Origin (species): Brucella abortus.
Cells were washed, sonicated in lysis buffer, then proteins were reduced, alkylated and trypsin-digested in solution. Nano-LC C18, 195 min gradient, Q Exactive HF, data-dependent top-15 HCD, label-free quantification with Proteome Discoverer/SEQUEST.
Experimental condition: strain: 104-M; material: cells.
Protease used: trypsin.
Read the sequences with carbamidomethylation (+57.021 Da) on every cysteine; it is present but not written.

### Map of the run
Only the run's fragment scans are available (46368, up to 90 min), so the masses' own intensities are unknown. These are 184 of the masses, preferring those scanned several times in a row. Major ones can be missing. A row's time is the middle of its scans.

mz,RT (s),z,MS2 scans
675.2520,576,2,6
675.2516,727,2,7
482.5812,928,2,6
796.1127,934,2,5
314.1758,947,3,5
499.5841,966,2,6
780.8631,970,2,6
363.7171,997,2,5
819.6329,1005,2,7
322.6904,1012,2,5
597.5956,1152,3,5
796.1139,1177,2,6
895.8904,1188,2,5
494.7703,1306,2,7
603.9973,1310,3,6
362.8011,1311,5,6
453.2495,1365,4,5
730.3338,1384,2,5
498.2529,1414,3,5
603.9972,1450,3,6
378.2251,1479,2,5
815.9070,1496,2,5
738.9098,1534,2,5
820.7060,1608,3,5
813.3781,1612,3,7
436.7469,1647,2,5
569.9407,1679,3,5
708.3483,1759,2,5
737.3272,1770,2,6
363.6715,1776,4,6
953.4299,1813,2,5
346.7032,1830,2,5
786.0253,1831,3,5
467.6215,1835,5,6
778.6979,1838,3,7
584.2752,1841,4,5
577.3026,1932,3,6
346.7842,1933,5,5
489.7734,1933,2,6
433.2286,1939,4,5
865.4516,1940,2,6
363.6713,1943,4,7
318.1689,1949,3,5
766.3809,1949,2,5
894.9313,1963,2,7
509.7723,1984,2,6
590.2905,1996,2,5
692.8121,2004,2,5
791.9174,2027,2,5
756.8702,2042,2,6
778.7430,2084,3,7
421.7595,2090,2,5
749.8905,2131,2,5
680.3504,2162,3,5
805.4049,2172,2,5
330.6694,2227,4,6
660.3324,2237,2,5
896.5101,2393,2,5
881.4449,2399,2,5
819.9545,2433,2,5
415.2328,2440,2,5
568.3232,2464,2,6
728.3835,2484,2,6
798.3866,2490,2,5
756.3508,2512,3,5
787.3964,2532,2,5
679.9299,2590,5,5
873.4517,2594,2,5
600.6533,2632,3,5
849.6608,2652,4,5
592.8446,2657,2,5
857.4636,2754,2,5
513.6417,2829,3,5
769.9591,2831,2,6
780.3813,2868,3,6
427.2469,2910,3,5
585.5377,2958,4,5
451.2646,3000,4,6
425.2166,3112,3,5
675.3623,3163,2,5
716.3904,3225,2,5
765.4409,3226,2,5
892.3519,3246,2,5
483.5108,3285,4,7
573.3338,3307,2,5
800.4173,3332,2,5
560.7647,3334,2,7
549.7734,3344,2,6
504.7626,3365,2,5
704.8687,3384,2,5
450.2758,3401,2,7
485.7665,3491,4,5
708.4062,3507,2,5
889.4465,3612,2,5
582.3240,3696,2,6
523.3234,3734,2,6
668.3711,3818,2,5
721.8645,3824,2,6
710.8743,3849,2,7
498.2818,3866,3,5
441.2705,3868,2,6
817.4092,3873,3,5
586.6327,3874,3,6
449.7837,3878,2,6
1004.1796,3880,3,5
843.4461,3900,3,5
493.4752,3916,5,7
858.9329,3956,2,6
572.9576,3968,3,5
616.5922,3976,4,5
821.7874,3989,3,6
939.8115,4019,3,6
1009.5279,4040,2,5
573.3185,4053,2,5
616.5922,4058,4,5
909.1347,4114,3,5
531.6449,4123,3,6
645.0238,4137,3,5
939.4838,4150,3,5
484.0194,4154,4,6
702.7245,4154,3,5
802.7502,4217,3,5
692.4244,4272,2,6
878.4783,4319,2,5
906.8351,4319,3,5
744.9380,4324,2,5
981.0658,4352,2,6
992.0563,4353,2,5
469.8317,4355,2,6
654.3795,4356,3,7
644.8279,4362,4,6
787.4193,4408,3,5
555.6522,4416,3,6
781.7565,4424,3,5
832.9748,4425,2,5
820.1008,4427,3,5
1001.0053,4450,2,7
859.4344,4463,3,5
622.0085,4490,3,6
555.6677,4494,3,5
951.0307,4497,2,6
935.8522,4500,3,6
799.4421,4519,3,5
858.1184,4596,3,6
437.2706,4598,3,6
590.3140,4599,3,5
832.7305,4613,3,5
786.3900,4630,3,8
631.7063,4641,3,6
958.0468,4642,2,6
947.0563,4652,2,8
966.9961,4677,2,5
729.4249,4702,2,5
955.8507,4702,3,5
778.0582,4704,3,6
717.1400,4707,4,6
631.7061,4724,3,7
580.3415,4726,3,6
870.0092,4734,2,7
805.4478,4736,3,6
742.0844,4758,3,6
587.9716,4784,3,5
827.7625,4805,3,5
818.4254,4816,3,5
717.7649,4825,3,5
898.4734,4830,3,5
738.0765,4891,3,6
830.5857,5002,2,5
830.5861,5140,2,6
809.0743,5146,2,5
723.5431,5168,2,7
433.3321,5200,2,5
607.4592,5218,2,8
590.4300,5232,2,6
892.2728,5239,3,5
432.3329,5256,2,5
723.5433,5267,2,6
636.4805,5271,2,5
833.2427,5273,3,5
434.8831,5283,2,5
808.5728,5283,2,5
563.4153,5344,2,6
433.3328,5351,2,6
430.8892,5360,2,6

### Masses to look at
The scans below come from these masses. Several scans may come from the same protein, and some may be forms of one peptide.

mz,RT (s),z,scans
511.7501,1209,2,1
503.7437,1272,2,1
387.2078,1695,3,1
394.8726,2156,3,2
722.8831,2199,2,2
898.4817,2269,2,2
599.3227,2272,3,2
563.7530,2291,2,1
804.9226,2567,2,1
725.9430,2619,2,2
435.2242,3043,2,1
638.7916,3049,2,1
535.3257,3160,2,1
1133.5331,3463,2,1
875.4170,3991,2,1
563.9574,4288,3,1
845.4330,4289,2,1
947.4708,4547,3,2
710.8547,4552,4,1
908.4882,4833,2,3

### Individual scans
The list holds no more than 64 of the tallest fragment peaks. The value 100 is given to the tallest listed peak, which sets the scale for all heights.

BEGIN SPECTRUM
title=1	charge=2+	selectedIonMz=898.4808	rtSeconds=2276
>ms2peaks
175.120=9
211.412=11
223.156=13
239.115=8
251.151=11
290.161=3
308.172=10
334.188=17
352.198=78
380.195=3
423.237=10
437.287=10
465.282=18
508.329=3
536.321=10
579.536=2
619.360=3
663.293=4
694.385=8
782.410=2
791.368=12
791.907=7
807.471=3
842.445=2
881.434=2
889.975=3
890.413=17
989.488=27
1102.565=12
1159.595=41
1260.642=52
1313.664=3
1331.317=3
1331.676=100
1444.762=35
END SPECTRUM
Suggested sequence: ITHIATGIVVQCQAER (prob. 0.99)
Protein: Peptide chain release factor 2 (prfB, Q57DJ3)
Fragment matches:
y1 175.120
int. HI-CO 223.156
int. TH 239.115
int. HI 251.151
b3-H2O 334.188
b3 352.198
int. THIA 423.237
a4 437.287
b4 465.282
a5 508.329
b5 536.321
b6-H2O 619.360
y5 663.293
b7 694.385
y14-H2O++ 782.410
b8 807.471
precursor-NH3++ 889.975
y7 890.413
y8 989.488
y9 1102.565
y10 1159.595
y11 1260.642
y12-H2O 1313.664
y12 1331.676
y13 1444.762

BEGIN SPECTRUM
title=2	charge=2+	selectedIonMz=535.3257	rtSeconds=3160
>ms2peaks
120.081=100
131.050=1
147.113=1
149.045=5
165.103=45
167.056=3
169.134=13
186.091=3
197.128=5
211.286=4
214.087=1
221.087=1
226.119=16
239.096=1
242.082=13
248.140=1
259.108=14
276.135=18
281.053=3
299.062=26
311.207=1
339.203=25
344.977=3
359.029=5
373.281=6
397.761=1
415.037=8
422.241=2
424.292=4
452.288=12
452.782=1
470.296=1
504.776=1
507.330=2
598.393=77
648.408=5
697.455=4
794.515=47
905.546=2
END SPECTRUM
Suggested sequence: FQPVPQLLK (prob. 0.99)
Protein: Phosphoglucosamine mutase (glmM, Q57BJ0)
Fragment matches:
Imm-F 120.081
y1 147.113
int. PV-CO 169.134
int. PV 197.128
int. QP 226.119
a2 248.140
b2-NH3 259.108
b2 276.135
int. PQL 339.203
y3 373.281
y7++ 397.761
int. QPVP 422.241
int. PQLL 452.288
y5 598.393
int. PVPQLL 648.408
y6 697.455
y7 794.515
y8-NH3 905.546

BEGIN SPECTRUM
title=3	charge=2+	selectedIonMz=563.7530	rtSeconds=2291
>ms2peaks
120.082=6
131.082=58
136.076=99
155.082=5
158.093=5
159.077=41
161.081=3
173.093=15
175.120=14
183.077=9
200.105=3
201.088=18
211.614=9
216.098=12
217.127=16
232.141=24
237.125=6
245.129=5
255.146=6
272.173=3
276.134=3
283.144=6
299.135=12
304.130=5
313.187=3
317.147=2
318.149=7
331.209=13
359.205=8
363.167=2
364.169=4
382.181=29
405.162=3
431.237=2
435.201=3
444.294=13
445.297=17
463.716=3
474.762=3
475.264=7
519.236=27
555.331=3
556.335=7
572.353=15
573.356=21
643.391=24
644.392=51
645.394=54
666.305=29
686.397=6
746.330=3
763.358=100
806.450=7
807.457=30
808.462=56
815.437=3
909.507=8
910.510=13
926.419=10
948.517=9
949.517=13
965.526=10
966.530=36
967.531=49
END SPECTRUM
Suggested sequence: EAYPFCSPR (prob. 0.99)
Protein: DNA gyrase inhibitor YacG (yacG, Q2YPC3)
Fragment matches:
Imm-F 120.082
Imm-Y 136.076
y1-NH3 158.093
a2 173.093
y1 175.120
b2-H2O 183.077
b2 201.088
y2-NH3 255.146
y2 272.173
y3 359.205
y6++ 382.181
int. PFC 405.162
y7++ 463.716
y4 519.236
y5 666.305
y6-NH3 746.330
y6 763.358
y7 926.419

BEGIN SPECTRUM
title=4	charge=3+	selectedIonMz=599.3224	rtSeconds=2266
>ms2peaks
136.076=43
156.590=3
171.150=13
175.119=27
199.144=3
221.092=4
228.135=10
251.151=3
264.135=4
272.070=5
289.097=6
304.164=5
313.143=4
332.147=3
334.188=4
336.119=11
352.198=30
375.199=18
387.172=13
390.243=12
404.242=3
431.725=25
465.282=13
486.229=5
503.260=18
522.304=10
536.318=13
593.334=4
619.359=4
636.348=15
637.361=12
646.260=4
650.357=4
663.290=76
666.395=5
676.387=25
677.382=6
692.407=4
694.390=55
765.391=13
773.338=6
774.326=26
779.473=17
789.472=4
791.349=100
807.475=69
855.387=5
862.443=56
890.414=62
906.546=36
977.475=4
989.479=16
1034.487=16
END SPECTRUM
Same neutral mass as scan 1, in a different charge state and at about the same time. The peaks in common include scan 1's b4, b5, b7, b8, y1, y5, y7 and y8.
Suggested sequence: ITHIATGIVVQCQAER (prob. 0.99)
Protein: Peptide chain release factor 2 (prfB, Q57DJ3)
Fragment matches:
int. VV-CO 171.150
y1 175.119
int. VV 199.144
int. VQ 228.135
int. HI 251.151
int. QC 289.097
y2 304.164
y5++ 332.147
b3-H2O 334.188
b3 352.198
y3 375.199
y6-H2O++ 387.172
b8++ 404.242
b4 465.282
y4-NH3 486.229
y4 503.260
b5 536.318
b6-H2O 619.359
b6 637.361
y5-NH3 646.260
y5 663.290
a7 666.395
b7-H2O 676.387
b7 694.390
y6-H2O 773.338
y6-NH3 774.326
b8-H2O 789.472
y6 791.349
b8 807.475
y7 890.414
b9 906.546
y8 989.479
Further peaks fit a co-eluting peptide: YGDPENYALR (2+), giving b2 221.092, b3 336.119, y4 522.304, y5 636.348, y6 765.391, y7 862.443, y8 977.475, y9 1034.487

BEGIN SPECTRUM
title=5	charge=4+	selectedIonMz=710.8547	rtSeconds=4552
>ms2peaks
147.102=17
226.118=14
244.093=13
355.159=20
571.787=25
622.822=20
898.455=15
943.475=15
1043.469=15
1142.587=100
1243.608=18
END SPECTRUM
Suggested sequence: TGVESTNPQEVLDGAVTPFMEAALAHR (prob. 0.60)
Protein: Peptide chain release factor 2 (prfB, Q57DJ3), if the peptide is right
Fragment matches:
int. PQ 226.118
int. DGA 244.093
int. PQE 355.159
y10++ 571.787
y8 898.455
b10 1043.469
y10 1142.587
y11 1243.608

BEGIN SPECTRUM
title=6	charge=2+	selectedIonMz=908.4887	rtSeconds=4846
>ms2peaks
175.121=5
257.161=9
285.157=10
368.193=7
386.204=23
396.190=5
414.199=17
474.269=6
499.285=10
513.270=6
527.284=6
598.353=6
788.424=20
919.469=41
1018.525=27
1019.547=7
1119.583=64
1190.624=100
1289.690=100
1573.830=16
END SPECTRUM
Suggested sequence: LEGGGIVATVMSNLGLER (prob. 0.99)
Protein: Phosphoglucosamine mutase (glmM, Q57BJ0)
Fragment matches:
y1 175.121
int. NLG 285.157
a5 386.204
b5-H2O 396.190
b5 414.199
y4 474.269
a6 499.285
b6 527.284
y7 788.424
y8 919.469
y9 1018.525
y10 1119.583
y11 1190.624
y12 1289.690
y16 1573.830

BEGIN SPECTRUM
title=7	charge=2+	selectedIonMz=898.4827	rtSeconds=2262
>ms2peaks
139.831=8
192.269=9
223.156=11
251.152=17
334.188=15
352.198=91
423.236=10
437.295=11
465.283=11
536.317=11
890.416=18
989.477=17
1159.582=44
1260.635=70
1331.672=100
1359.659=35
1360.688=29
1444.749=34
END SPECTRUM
The same precursor as scan 1 and at about the same time. The peaks in common include that scan's b4, b5, y7, y8, y10, y11, y12 and y13.
Suggested sequence: ITHIATGIVVQCQAER (prob. 0.90)
Protein: Peptide chain release factor 2 (prfB, Q57DJ3)
Fragment matches:
int. HI-CO 223.156
int. HI 251.152
b3-H2O 334.188
b3 352.198
int. THIA 423.236
b4 465.283
b5 536.317
y7 890.416
y8 989.477
y10 1159.582
y11 1260.635
y12 1331.672
y13 1444.749

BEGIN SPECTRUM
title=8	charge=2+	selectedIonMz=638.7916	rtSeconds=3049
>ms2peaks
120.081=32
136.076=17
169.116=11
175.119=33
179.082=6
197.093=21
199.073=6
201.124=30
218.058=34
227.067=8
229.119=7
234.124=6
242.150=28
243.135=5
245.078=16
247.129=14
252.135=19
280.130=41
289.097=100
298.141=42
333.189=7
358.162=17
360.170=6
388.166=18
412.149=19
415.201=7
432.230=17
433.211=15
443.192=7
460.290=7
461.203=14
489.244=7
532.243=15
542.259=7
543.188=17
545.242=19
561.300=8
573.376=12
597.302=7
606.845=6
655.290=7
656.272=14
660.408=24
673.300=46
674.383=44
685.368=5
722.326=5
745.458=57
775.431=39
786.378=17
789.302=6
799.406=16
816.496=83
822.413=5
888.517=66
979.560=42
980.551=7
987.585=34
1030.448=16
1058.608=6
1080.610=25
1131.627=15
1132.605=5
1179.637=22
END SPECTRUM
Suggested sequence: IQGGGEMIEDID (prob. 0.85)
Protein: Peptide chain release factor 2 (prfB, Q57DJ3)
Fragment matches:
y2-H2O 229.119
b2 242.150
y2 247.129
b6 542.259
b7-H2O 655.290
b7-NH3 656.272
b7 673.300
b8 786.378
b10 1030.448

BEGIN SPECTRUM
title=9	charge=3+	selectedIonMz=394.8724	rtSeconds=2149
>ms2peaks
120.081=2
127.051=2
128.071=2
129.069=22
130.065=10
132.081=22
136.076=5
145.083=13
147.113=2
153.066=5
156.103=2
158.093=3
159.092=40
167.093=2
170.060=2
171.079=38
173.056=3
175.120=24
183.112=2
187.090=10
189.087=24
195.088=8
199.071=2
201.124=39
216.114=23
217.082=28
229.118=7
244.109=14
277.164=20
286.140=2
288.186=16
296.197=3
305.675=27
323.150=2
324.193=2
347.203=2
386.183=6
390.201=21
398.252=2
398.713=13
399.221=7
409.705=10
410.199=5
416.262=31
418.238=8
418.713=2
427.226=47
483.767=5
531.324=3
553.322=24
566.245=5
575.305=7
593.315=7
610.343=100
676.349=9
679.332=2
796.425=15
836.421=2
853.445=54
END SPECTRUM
Suggested sequence: TDIGWGHQIR (prob. 0.99)
Protein: Peptide chain release factor 2 (prfB, Q57DJ3)
Fragment matches:
y1-NH3 158.093
Imm-W 159.092
int. GH-CO 167.093
y1 175.120
a2 189.087
int. GH 195.088
b2-H2O 199.071
int. DI-CO 201.124
int. GW-CO 216.114
b2 217.082
int. DI 229.118
int. GW 244.109
y4++ 277.164
int. DIG 286.140
y5++ 305.675
int. GHQ 323.150
y6-NH3++ 390.201
y3-H2O 398.252
y6++ 398.713
y3 416.262
y7-NH3++ 418.713
y7++ 427.226
y8++ 483.767
y4 553.322
y5-NH3 593.315
y5 610.343
y6 796.425
y7-NH3 836.421
y7 853.445

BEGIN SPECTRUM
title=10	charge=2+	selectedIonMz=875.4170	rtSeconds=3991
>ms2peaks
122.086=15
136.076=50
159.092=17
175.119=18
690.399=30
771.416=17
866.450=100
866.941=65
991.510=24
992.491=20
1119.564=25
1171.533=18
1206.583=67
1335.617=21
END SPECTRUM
Suggested sequence: AGAGGTESQDWASMLLR (prob. 0.90)
Protein: Peptide chain release factor 2 (prfB, Q57DJ3)
Fragment matches:
Imm-W 159.092
y1 175.119
y6 690.399
y8 991.510
y9 1119.564
y10 1206.583
y11 1335.617

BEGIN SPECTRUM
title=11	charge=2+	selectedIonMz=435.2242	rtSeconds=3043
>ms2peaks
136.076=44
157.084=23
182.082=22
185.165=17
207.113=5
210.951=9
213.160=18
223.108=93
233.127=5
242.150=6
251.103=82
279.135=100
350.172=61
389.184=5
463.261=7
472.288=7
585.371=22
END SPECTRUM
Suggested sequence: SYVLQPY (prob. 0.99)
Protein: Peptide chain release factor 2 (prfB, Q57DJ3)
Fragment matches:
Imm-Y 136.076
y1 182.082
int. VL-CO 185.165
int. VL 213.160
a2 223.108
int. LQ 242.150
b2 251.103
y2 279.135
b3 350.172
y3-H2O 389.184
b4 463.261

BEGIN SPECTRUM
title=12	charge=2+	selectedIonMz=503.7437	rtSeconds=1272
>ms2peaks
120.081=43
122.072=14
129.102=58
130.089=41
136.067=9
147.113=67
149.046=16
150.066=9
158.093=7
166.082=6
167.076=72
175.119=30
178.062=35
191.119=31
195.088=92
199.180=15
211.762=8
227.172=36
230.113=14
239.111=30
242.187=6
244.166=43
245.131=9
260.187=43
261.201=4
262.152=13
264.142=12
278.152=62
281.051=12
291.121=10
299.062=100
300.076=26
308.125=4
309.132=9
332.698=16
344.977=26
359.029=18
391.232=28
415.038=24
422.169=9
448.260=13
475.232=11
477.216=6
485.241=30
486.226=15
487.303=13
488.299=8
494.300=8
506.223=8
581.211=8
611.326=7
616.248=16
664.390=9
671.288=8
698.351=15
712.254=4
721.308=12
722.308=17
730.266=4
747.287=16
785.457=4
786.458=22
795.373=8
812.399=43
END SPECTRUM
Suggested sequence: GHNSYGMLK (prob. 0.99)
Protein: Peptide chain release factor 2 (prfB, Q57DJ3)
Fragment matches:
y1-H2O 129.102
y1-NH3 130.089
y1 147.113
b2 195.088
y2-H2O 242.187
b3-H2O 291.121
int. SYG 308.125
b3 309.132
y3 391.232
int. NSYG 422.169
y4 448.260
y8++ 475.232
y5 611.326
b6 616.248
y6 698.351
b7-NH3 730.266
b7 747.287
y7-NH3 795.373
y7 812.399

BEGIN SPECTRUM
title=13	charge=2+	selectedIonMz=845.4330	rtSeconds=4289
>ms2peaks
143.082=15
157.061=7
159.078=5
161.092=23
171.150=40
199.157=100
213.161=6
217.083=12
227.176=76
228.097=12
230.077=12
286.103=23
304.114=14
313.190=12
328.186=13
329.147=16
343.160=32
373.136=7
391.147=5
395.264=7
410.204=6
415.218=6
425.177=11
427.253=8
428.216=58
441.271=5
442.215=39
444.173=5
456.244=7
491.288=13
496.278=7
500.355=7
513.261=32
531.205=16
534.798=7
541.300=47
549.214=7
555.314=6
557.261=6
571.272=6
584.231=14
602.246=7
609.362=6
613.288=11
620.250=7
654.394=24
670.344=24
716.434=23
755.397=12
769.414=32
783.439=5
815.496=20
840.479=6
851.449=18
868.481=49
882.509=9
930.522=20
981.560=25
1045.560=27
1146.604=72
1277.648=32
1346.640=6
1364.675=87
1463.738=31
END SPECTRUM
Suggested sequence: VVNDIIDVISSESSAAA (prob. 0.99)
Protein: Phosphoglucosamine mutase (glmM, Q57BJ0)
Fragment matches:
y2-H2O 143.082
y2 161.092
a2 171.150
int. SSE-H2O 286.103
int. SSE 304.114
b3 313.190
int. IDV 328.186
int. VND 329.147
int. NDI 343.160
int. SSES 391.147
b4-H2O 410.204
int. DVIS 415.218
b4 428.216
int. IIDV 441.271
int. NDII 456.244
b5 541.300
b6 654.394
b7 769.414
b8-NH3 851.449
b8 868.481
b9 981.560
Further peaks fit a co-eluting peptide: LLVSMTDDVSELVLR (2+), giving b2 227.176, y4 500.355, y6 716.434, y7 815.496, y9 1045.560, y10 1146.604, y11 1277.648, y12 1364.675, y13 1463.738

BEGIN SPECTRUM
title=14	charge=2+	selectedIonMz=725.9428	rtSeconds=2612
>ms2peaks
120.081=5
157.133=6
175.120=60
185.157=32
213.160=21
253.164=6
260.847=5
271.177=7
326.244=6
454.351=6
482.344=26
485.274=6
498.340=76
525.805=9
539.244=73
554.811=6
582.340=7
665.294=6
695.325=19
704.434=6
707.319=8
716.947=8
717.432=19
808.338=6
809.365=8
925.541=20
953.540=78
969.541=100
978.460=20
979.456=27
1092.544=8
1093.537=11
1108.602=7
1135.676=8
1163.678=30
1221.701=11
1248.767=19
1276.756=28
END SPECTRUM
Suggested sequence: LVIRPSGTEPLIR (prob. 0.99)
Protein: Phosphoglucosamine mutase (glmM, Q57BJ0)
Fragment matches:
y1 175.120
b2 213.160
y2-NH3 271.177
b3 326.244
a4 454.351
b4 482.344
y9++ 485.274
y4 498.340
b10++ 525.805
y10-NH3++ 554.811
b11++ 582.340
precursor-H2O++ 716.947
precursor-NH3++ 717.432
a9 925.541
b9 953.540
y9 969.541
y10-NH3 1108.602
a11 1135.676
b11 1163.678
y11-NH3 1221.701
a12 1248.767
b12 1276.756

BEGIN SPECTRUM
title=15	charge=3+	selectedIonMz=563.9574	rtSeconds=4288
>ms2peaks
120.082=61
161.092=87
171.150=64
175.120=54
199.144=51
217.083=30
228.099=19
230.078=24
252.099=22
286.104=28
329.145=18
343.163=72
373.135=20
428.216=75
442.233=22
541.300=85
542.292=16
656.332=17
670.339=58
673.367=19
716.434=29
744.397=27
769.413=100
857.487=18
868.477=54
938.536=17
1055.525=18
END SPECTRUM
Same neutral mass as scan 13, in a different charge state and at about the same time. Recurring here: scan 13's b4, b5, b7, b8 and y2.
Suggested sequence: VVNDIIDVISSESSAAA (prob. 0.90)
Protein: Phosphoglucosamine mutase (glmM, Q57BJ0)
Fragment matches:
y2 161.092
a2 171.150
b2 199.144
int. SE 217.083
int. ND 230.078
int. VND 329.145
int. NDI 343.163
b4 428.216
int. VNDI 442.233
b5 541.300
b7 769.413
b8 868.477

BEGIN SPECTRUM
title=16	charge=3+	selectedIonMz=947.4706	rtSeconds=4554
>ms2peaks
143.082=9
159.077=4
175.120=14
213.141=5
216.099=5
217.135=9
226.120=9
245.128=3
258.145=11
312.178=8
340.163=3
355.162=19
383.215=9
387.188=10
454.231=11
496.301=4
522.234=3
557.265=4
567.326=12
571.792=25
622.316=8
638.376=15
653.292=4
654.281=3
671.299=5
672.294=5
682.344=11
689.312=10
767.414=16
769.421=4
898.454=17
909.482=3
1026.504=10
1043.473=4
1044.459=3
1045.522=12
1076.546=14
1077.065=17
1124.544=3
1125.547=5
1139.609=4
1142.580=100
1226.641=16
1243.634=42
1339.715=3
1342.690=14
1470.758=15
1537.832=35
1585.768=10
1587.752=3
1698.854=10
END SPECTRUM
Suggested sequence: TGVESTNPQEVLDGAVTPFMEAALAHR (prob. 0.99)
Protein: Peptide chain release factor 2 (prfB, Q57DJ3)
Fragment matches:
int. AA 143.082
b2 159.077
y1 175.120
int. TN 216.099
int. PF-CO 217.135
int. PQ 226.120
int. PF 245.128
b3 258.145
y2 312.178
int. NPQ 340.163
int. PQE 355.162
y3 383.215
b4 387.188
int. PQEV 454.231
y4 496.301
b6-H2O 557.265
y5 567.326
y10++ 571.792
y11++ 622.316
y6 638.376
b7-H2O 671.299
b7-NH3 672.294
int. PQEVLD 682.344
b7 689.312
y7 767.414
y8 898.454
b10 1043.473
y9 1045.522
y20++ 1076.546
y10-NH3 1125.547
y10 1142.580
y11 1243.634
y12 1342.690
y14 1470.758
y15 1585.768
y16 1698.854

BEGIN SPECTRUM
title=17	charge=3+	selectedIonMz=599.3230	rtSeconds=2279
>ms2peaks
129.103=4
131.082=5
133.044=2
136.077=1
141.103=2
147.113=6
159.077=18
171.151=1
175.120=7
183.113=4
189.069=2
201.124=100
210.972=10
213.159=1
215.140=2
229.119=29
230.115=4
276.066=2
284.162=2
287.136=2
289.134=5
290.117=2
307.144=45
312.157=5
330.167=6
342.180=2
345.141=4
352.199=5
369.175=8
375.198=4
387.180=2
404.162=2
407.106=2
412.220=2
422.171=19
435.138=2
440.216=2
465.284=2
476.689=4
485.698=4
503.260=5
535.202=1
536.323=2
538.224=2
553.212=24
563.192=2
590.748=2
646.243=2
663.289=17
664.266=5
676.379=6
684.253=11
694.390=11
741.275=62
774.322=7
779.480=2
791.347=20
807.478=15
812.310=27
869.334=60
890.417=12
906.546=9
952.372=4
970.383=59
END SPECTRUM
The same neutral mass as scan 1, at another charge and at about the same time. The peaks in common include scan 1's b3, b4, b5, b7, b8, y1, y5 and y7.
Suggested sequence: ITHIATGIVVQCQAER (prob. 0.99)
Protein: Peptide chain release factor 2 (prfB, Q57DJ3)
Fragment matches:
Imm-C(cam) 133.044
y1 175.120
b2 215.140
y2-NH3 287.136
b3 352.199
y3 375.198
b4 465.284
y4 503.260
b5 536.323
y5 663.289
b7-H2O 676.379
b7 694.390
y6-NH3 774.322
a8 779.480
y6 791.347
b8 807.478
y7 890.417
b9 906.546
Further peaks fit a co-eluting peptide: DLTGAGMMDCK (2+), giving y1 147.113, b2 229.119, y2 307.144, b3 330.167, y3 422.171, y4 553.212, y5 684.253, y6 741.275, y7 812.310, y8 869.334, y9 970.383

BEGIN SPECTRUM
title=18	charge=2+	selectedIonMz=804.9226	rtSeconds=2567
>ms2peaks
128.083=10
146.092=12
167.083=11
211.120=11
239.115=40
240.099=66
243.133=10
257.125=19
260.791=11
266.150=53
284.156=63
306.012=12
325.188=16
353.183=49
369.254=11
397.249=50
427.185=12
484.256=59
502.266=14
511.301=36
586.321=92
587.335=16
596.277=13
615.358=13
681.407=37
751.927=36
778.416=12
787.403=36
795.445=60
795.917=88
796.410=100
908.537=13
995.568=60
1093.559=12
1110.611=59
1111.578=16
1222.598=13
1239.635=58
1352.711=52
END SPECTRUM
Suggested sequence: QQLEDSINGINHLK (prob. 0.99)
Protein: Peptide chain release factor 2 (prfB, Q57DJ3)
Fragment matches:
b2-H2O 239.115
b2-NH3 240.099
int. LE 243.133
b2 257.125
b3-NH3 353.183
y4 511.301
b5-H2O 596.277
y6 681.407
y7-NH3 778.416
y7 795.445
precursor-H2O++ 795.917
precursor-NH3++ 796.410
y8 908.537
y9 995.568
y10-NH3 1093.559
y11-NH3 1222.598
y11 1239.635
y12 1352.711

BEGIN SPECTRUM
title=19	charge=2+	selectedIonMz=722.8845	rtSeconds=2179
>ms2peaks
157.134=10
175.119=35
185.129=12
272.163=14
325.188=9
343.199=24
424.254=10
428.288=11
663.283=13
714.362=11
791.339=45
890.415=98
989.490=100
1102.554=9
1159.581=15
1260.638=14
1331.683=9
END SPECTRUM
Against scan 4, the neutral mass is about 351.19 Da lighter. Shared peaks include scan 4's y1, y5, y6, y7 and y8. Shifted by that mass: that scan's b5 to 185.129 (b2 here), b7 to 343.199 (b4 here).
Suggested sequence: IATGIVVQCQAER (prob. 0.99)
Protein: Peptide chain release factor 2 (prfB, Q57DJ3)
Fragment matches:
a2 157.134
y1 175.119
b2 185.129
int. TGI 272.163
b4-H2O 325.188
b4 343.199
y5 663.283
precursor-NH3++ 714.362
y6 791.339
y7 890.415
y8 989.490
y9 1102.554
y10 1159.581
y11 1260.638
y12 1331.683

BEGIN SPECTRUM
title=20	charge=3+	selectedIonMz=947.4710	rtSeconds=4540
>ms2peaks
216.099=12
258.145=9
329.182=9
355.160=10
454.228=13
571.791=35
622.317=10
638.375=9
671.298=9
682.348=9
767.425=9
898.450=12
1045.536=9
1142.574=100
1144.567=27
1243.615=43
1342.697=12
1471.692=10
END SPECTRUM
Same precursor as scan 16 and at about the same time. The peaks in common include scan 16's y7, y8, y9, y10, y10++, y11, y11++ and y12.
Suggested sequence: TGVESTNPQEVLDGAVTPFMEAALAHR (prob. 0.90)
Protein: Peptide chain release factor 2 (prfB, Q57DJ3)
Fragment matches:
int. TN 216.099
b3 258.145
int. GAVT 329.182
int. PQE 355.160
int. PQEV 454.228
y10++ 571.791
y11++ 622.317
y6 638.375
b7-H2O 671.298
y7 767.425
y8 898.450
y9 1045.536
y10 1142.574
y11 1243.615
y12 1342.697

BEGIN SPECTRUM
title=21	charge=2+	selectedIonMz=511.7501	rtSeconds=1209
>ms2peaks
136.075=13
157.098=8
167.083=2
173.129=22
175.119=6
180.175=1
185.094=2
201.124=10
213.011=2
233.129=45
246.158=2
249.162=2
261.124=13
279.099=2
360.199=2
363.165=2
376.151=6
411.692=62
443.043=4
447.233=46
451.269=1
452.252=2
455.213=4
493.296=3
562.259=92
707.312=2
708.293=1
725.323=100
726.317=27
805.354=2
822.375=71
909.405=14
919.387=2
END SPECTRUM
Suggested sequence: ISPYDSNAR (prob. 0.99)
Protein: Peptide chain release factor 2 (prfB, Q57DJ3)
Fragment matches:
Imm-Y 136.075
int. SP-CO 157.098
int. SP-H2O 167.083
a2 173.129
y1 175.119
int. SP 185.094
b2 201.124
int. PY-CO 233.129
y2 246.158
int. PY 261.124
int. YD 279.099
y3 360.199
y6++ 363.165
int. PYD 376.151
y7++ 411.692
y4 447.233
y5 562.259
y6-H2O 707.312
y6-NH3 708.293
y6 725.323
y7-NH3 805.354
y7 822.375
y8 909.405

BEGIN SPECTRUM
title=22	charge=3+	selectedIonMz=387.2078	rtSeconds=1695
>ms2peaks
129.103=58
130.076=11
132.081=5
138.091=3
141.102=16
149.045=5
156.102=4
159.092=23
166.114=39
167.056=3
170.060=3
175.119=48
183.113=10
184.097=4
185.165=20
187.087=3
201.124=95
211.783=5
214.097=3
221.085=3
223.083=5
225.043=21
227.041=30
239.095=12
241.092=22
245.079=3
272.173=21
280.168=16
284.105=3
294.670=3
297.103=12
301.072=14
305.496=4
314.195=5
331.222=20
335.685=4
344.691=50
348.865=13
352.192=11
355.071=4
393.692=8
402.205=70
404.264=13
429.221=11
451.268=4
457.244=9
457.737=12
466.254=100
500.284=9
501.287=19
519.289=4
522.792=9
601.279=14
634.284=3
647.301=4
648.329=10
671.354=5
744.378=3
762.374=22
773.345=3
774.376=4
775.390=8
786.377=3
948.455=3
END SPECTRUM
Suggested sequence: DLKDEIDRR (prob. 0.99)
Protein: Peptide chain release factor 2 (prfB, Q57DJ3)
Fragment matches:
y2++ 166.114
y1 175.119
a2 201.124
int. DE 245.079
y4++ 280.168
y2-NH3 314.195
y2 331.222
y5-H2O++ 335.685
y5++ 344.691
y8+++ 348.865
y6-NH3++ 393.692
y6++ 402.205
y3-NH3 429.221
y7-H2O++ 457.244
y7-NH3++ 457.737
y7++ 466.254
y8++ 522.792
b5 601.279
y5-NH3 671.354
y6-NH3 786.377
Further peaks fit a co-eluting peptide: VLWNEDTRK (3+), giving y3 404.264, y4 519.289, y5 648.329, y6 762.374, y7 948.455

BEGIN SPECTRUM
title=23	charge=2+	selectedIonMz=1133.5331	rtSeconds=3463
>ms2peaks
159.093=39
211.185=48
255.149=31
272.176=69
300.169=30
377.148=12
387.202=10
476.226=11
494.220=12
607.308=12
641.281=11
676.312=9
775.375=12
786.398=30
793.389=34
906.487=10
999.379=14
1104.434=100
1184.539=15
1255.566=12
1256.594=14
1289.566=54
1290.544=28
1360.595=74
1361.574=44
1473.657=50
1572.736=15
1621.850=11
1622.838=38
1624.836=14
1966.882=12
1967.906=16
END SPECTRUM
Suggested sequence: WLSGSYVIAGKPLGEEDENDS (prob. 0.90)
Protein: DNA gyrase inhibitor YacG (yacG, Q2YPC3)
Fragment matches:
Imm-W 159.093
a2 272.176
b2 300.169
b3 387.202
int. PLGEED 641.281
b6-H2O 676.312
b7-H2O 775.375
b7 793.389
b8 906.487
y10 1104.434
y12 1289.566
y13 1360.595
y14 1473.657
y15 1572.736
y19 1966.882

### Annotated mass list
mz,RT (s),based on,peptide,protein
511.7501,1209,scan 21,ISPYDSNAR,prfB
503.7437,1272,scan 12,GHNSYGMLK,prfB
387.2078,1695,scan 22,DLKDEIDRR,prfB
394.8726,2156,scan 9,TDIGWGHQIR,prfB
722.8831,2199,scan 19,IATGIVVQCQAER,prfB
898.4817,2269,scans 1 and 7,ITHIATGIVVQCQAER,prfB
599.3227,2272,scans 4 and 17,ITHIATGIVVQCQAER,prfB
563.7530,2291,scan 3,EAYPFCSPR,yacG
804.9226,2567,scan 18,QQLEDSINGINHLK,prfB
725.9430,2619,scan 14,LVIRPSGTEPLIR,glmM
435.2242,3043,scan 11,SYVLQPY,prfB
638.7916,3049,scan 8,IQGGGEMIEDID,prfB
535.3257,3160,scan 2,FQPVPQLLK,glmM
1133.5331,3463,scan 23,WLSGSYVIAGKPLGEEDENDS,yacG
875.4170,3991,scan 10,AGAGGTESQDWASMLLR,prfB
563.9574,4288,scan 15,VVNDIIDVISSESSAAA,glmM
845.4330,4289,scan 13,VVNDIIDVISSESSAAA,glmM
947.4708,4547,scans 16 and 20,TGVESTNPQEVLDGAVTPFMEAALAHR,prfB
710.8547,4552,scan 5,TGVESTNPQEVLDGAVTPFMEAALAHR (uncertain),"prfB, if the peptide is right"
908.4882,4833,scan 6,LEGGGIVATVMSNLGLER,glmM

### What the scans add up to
- Scans 1, 4, 7, 8, 9, 10, 11, 12, 16, 17, 18, 19, 20, 21 and 22: 11 peptides of Peptide chain release factor 2 (prfB, Q57DJ3). These scans cover residues 5-18, 49-57, 78-94, 129-137, 148-156, 207-222, 259-275 and 283-321 of its 321 residues. Scan 5 may belong here too.
- Scans 2, 6, 13, 14 and 15: 4 peptides of Phosphoglucosamine mutase (glmM, Q57BJ0). These scans cover residues 278-295, 369-377, 409-421 and 435-451 of its 451 residues.
- Scans 3 and 23: 2 peptides of DNA gyrase inhibitor YacG (yacG, Q2YPC3). These scans cover residues 20-28 and 37-57 of its 57 residues.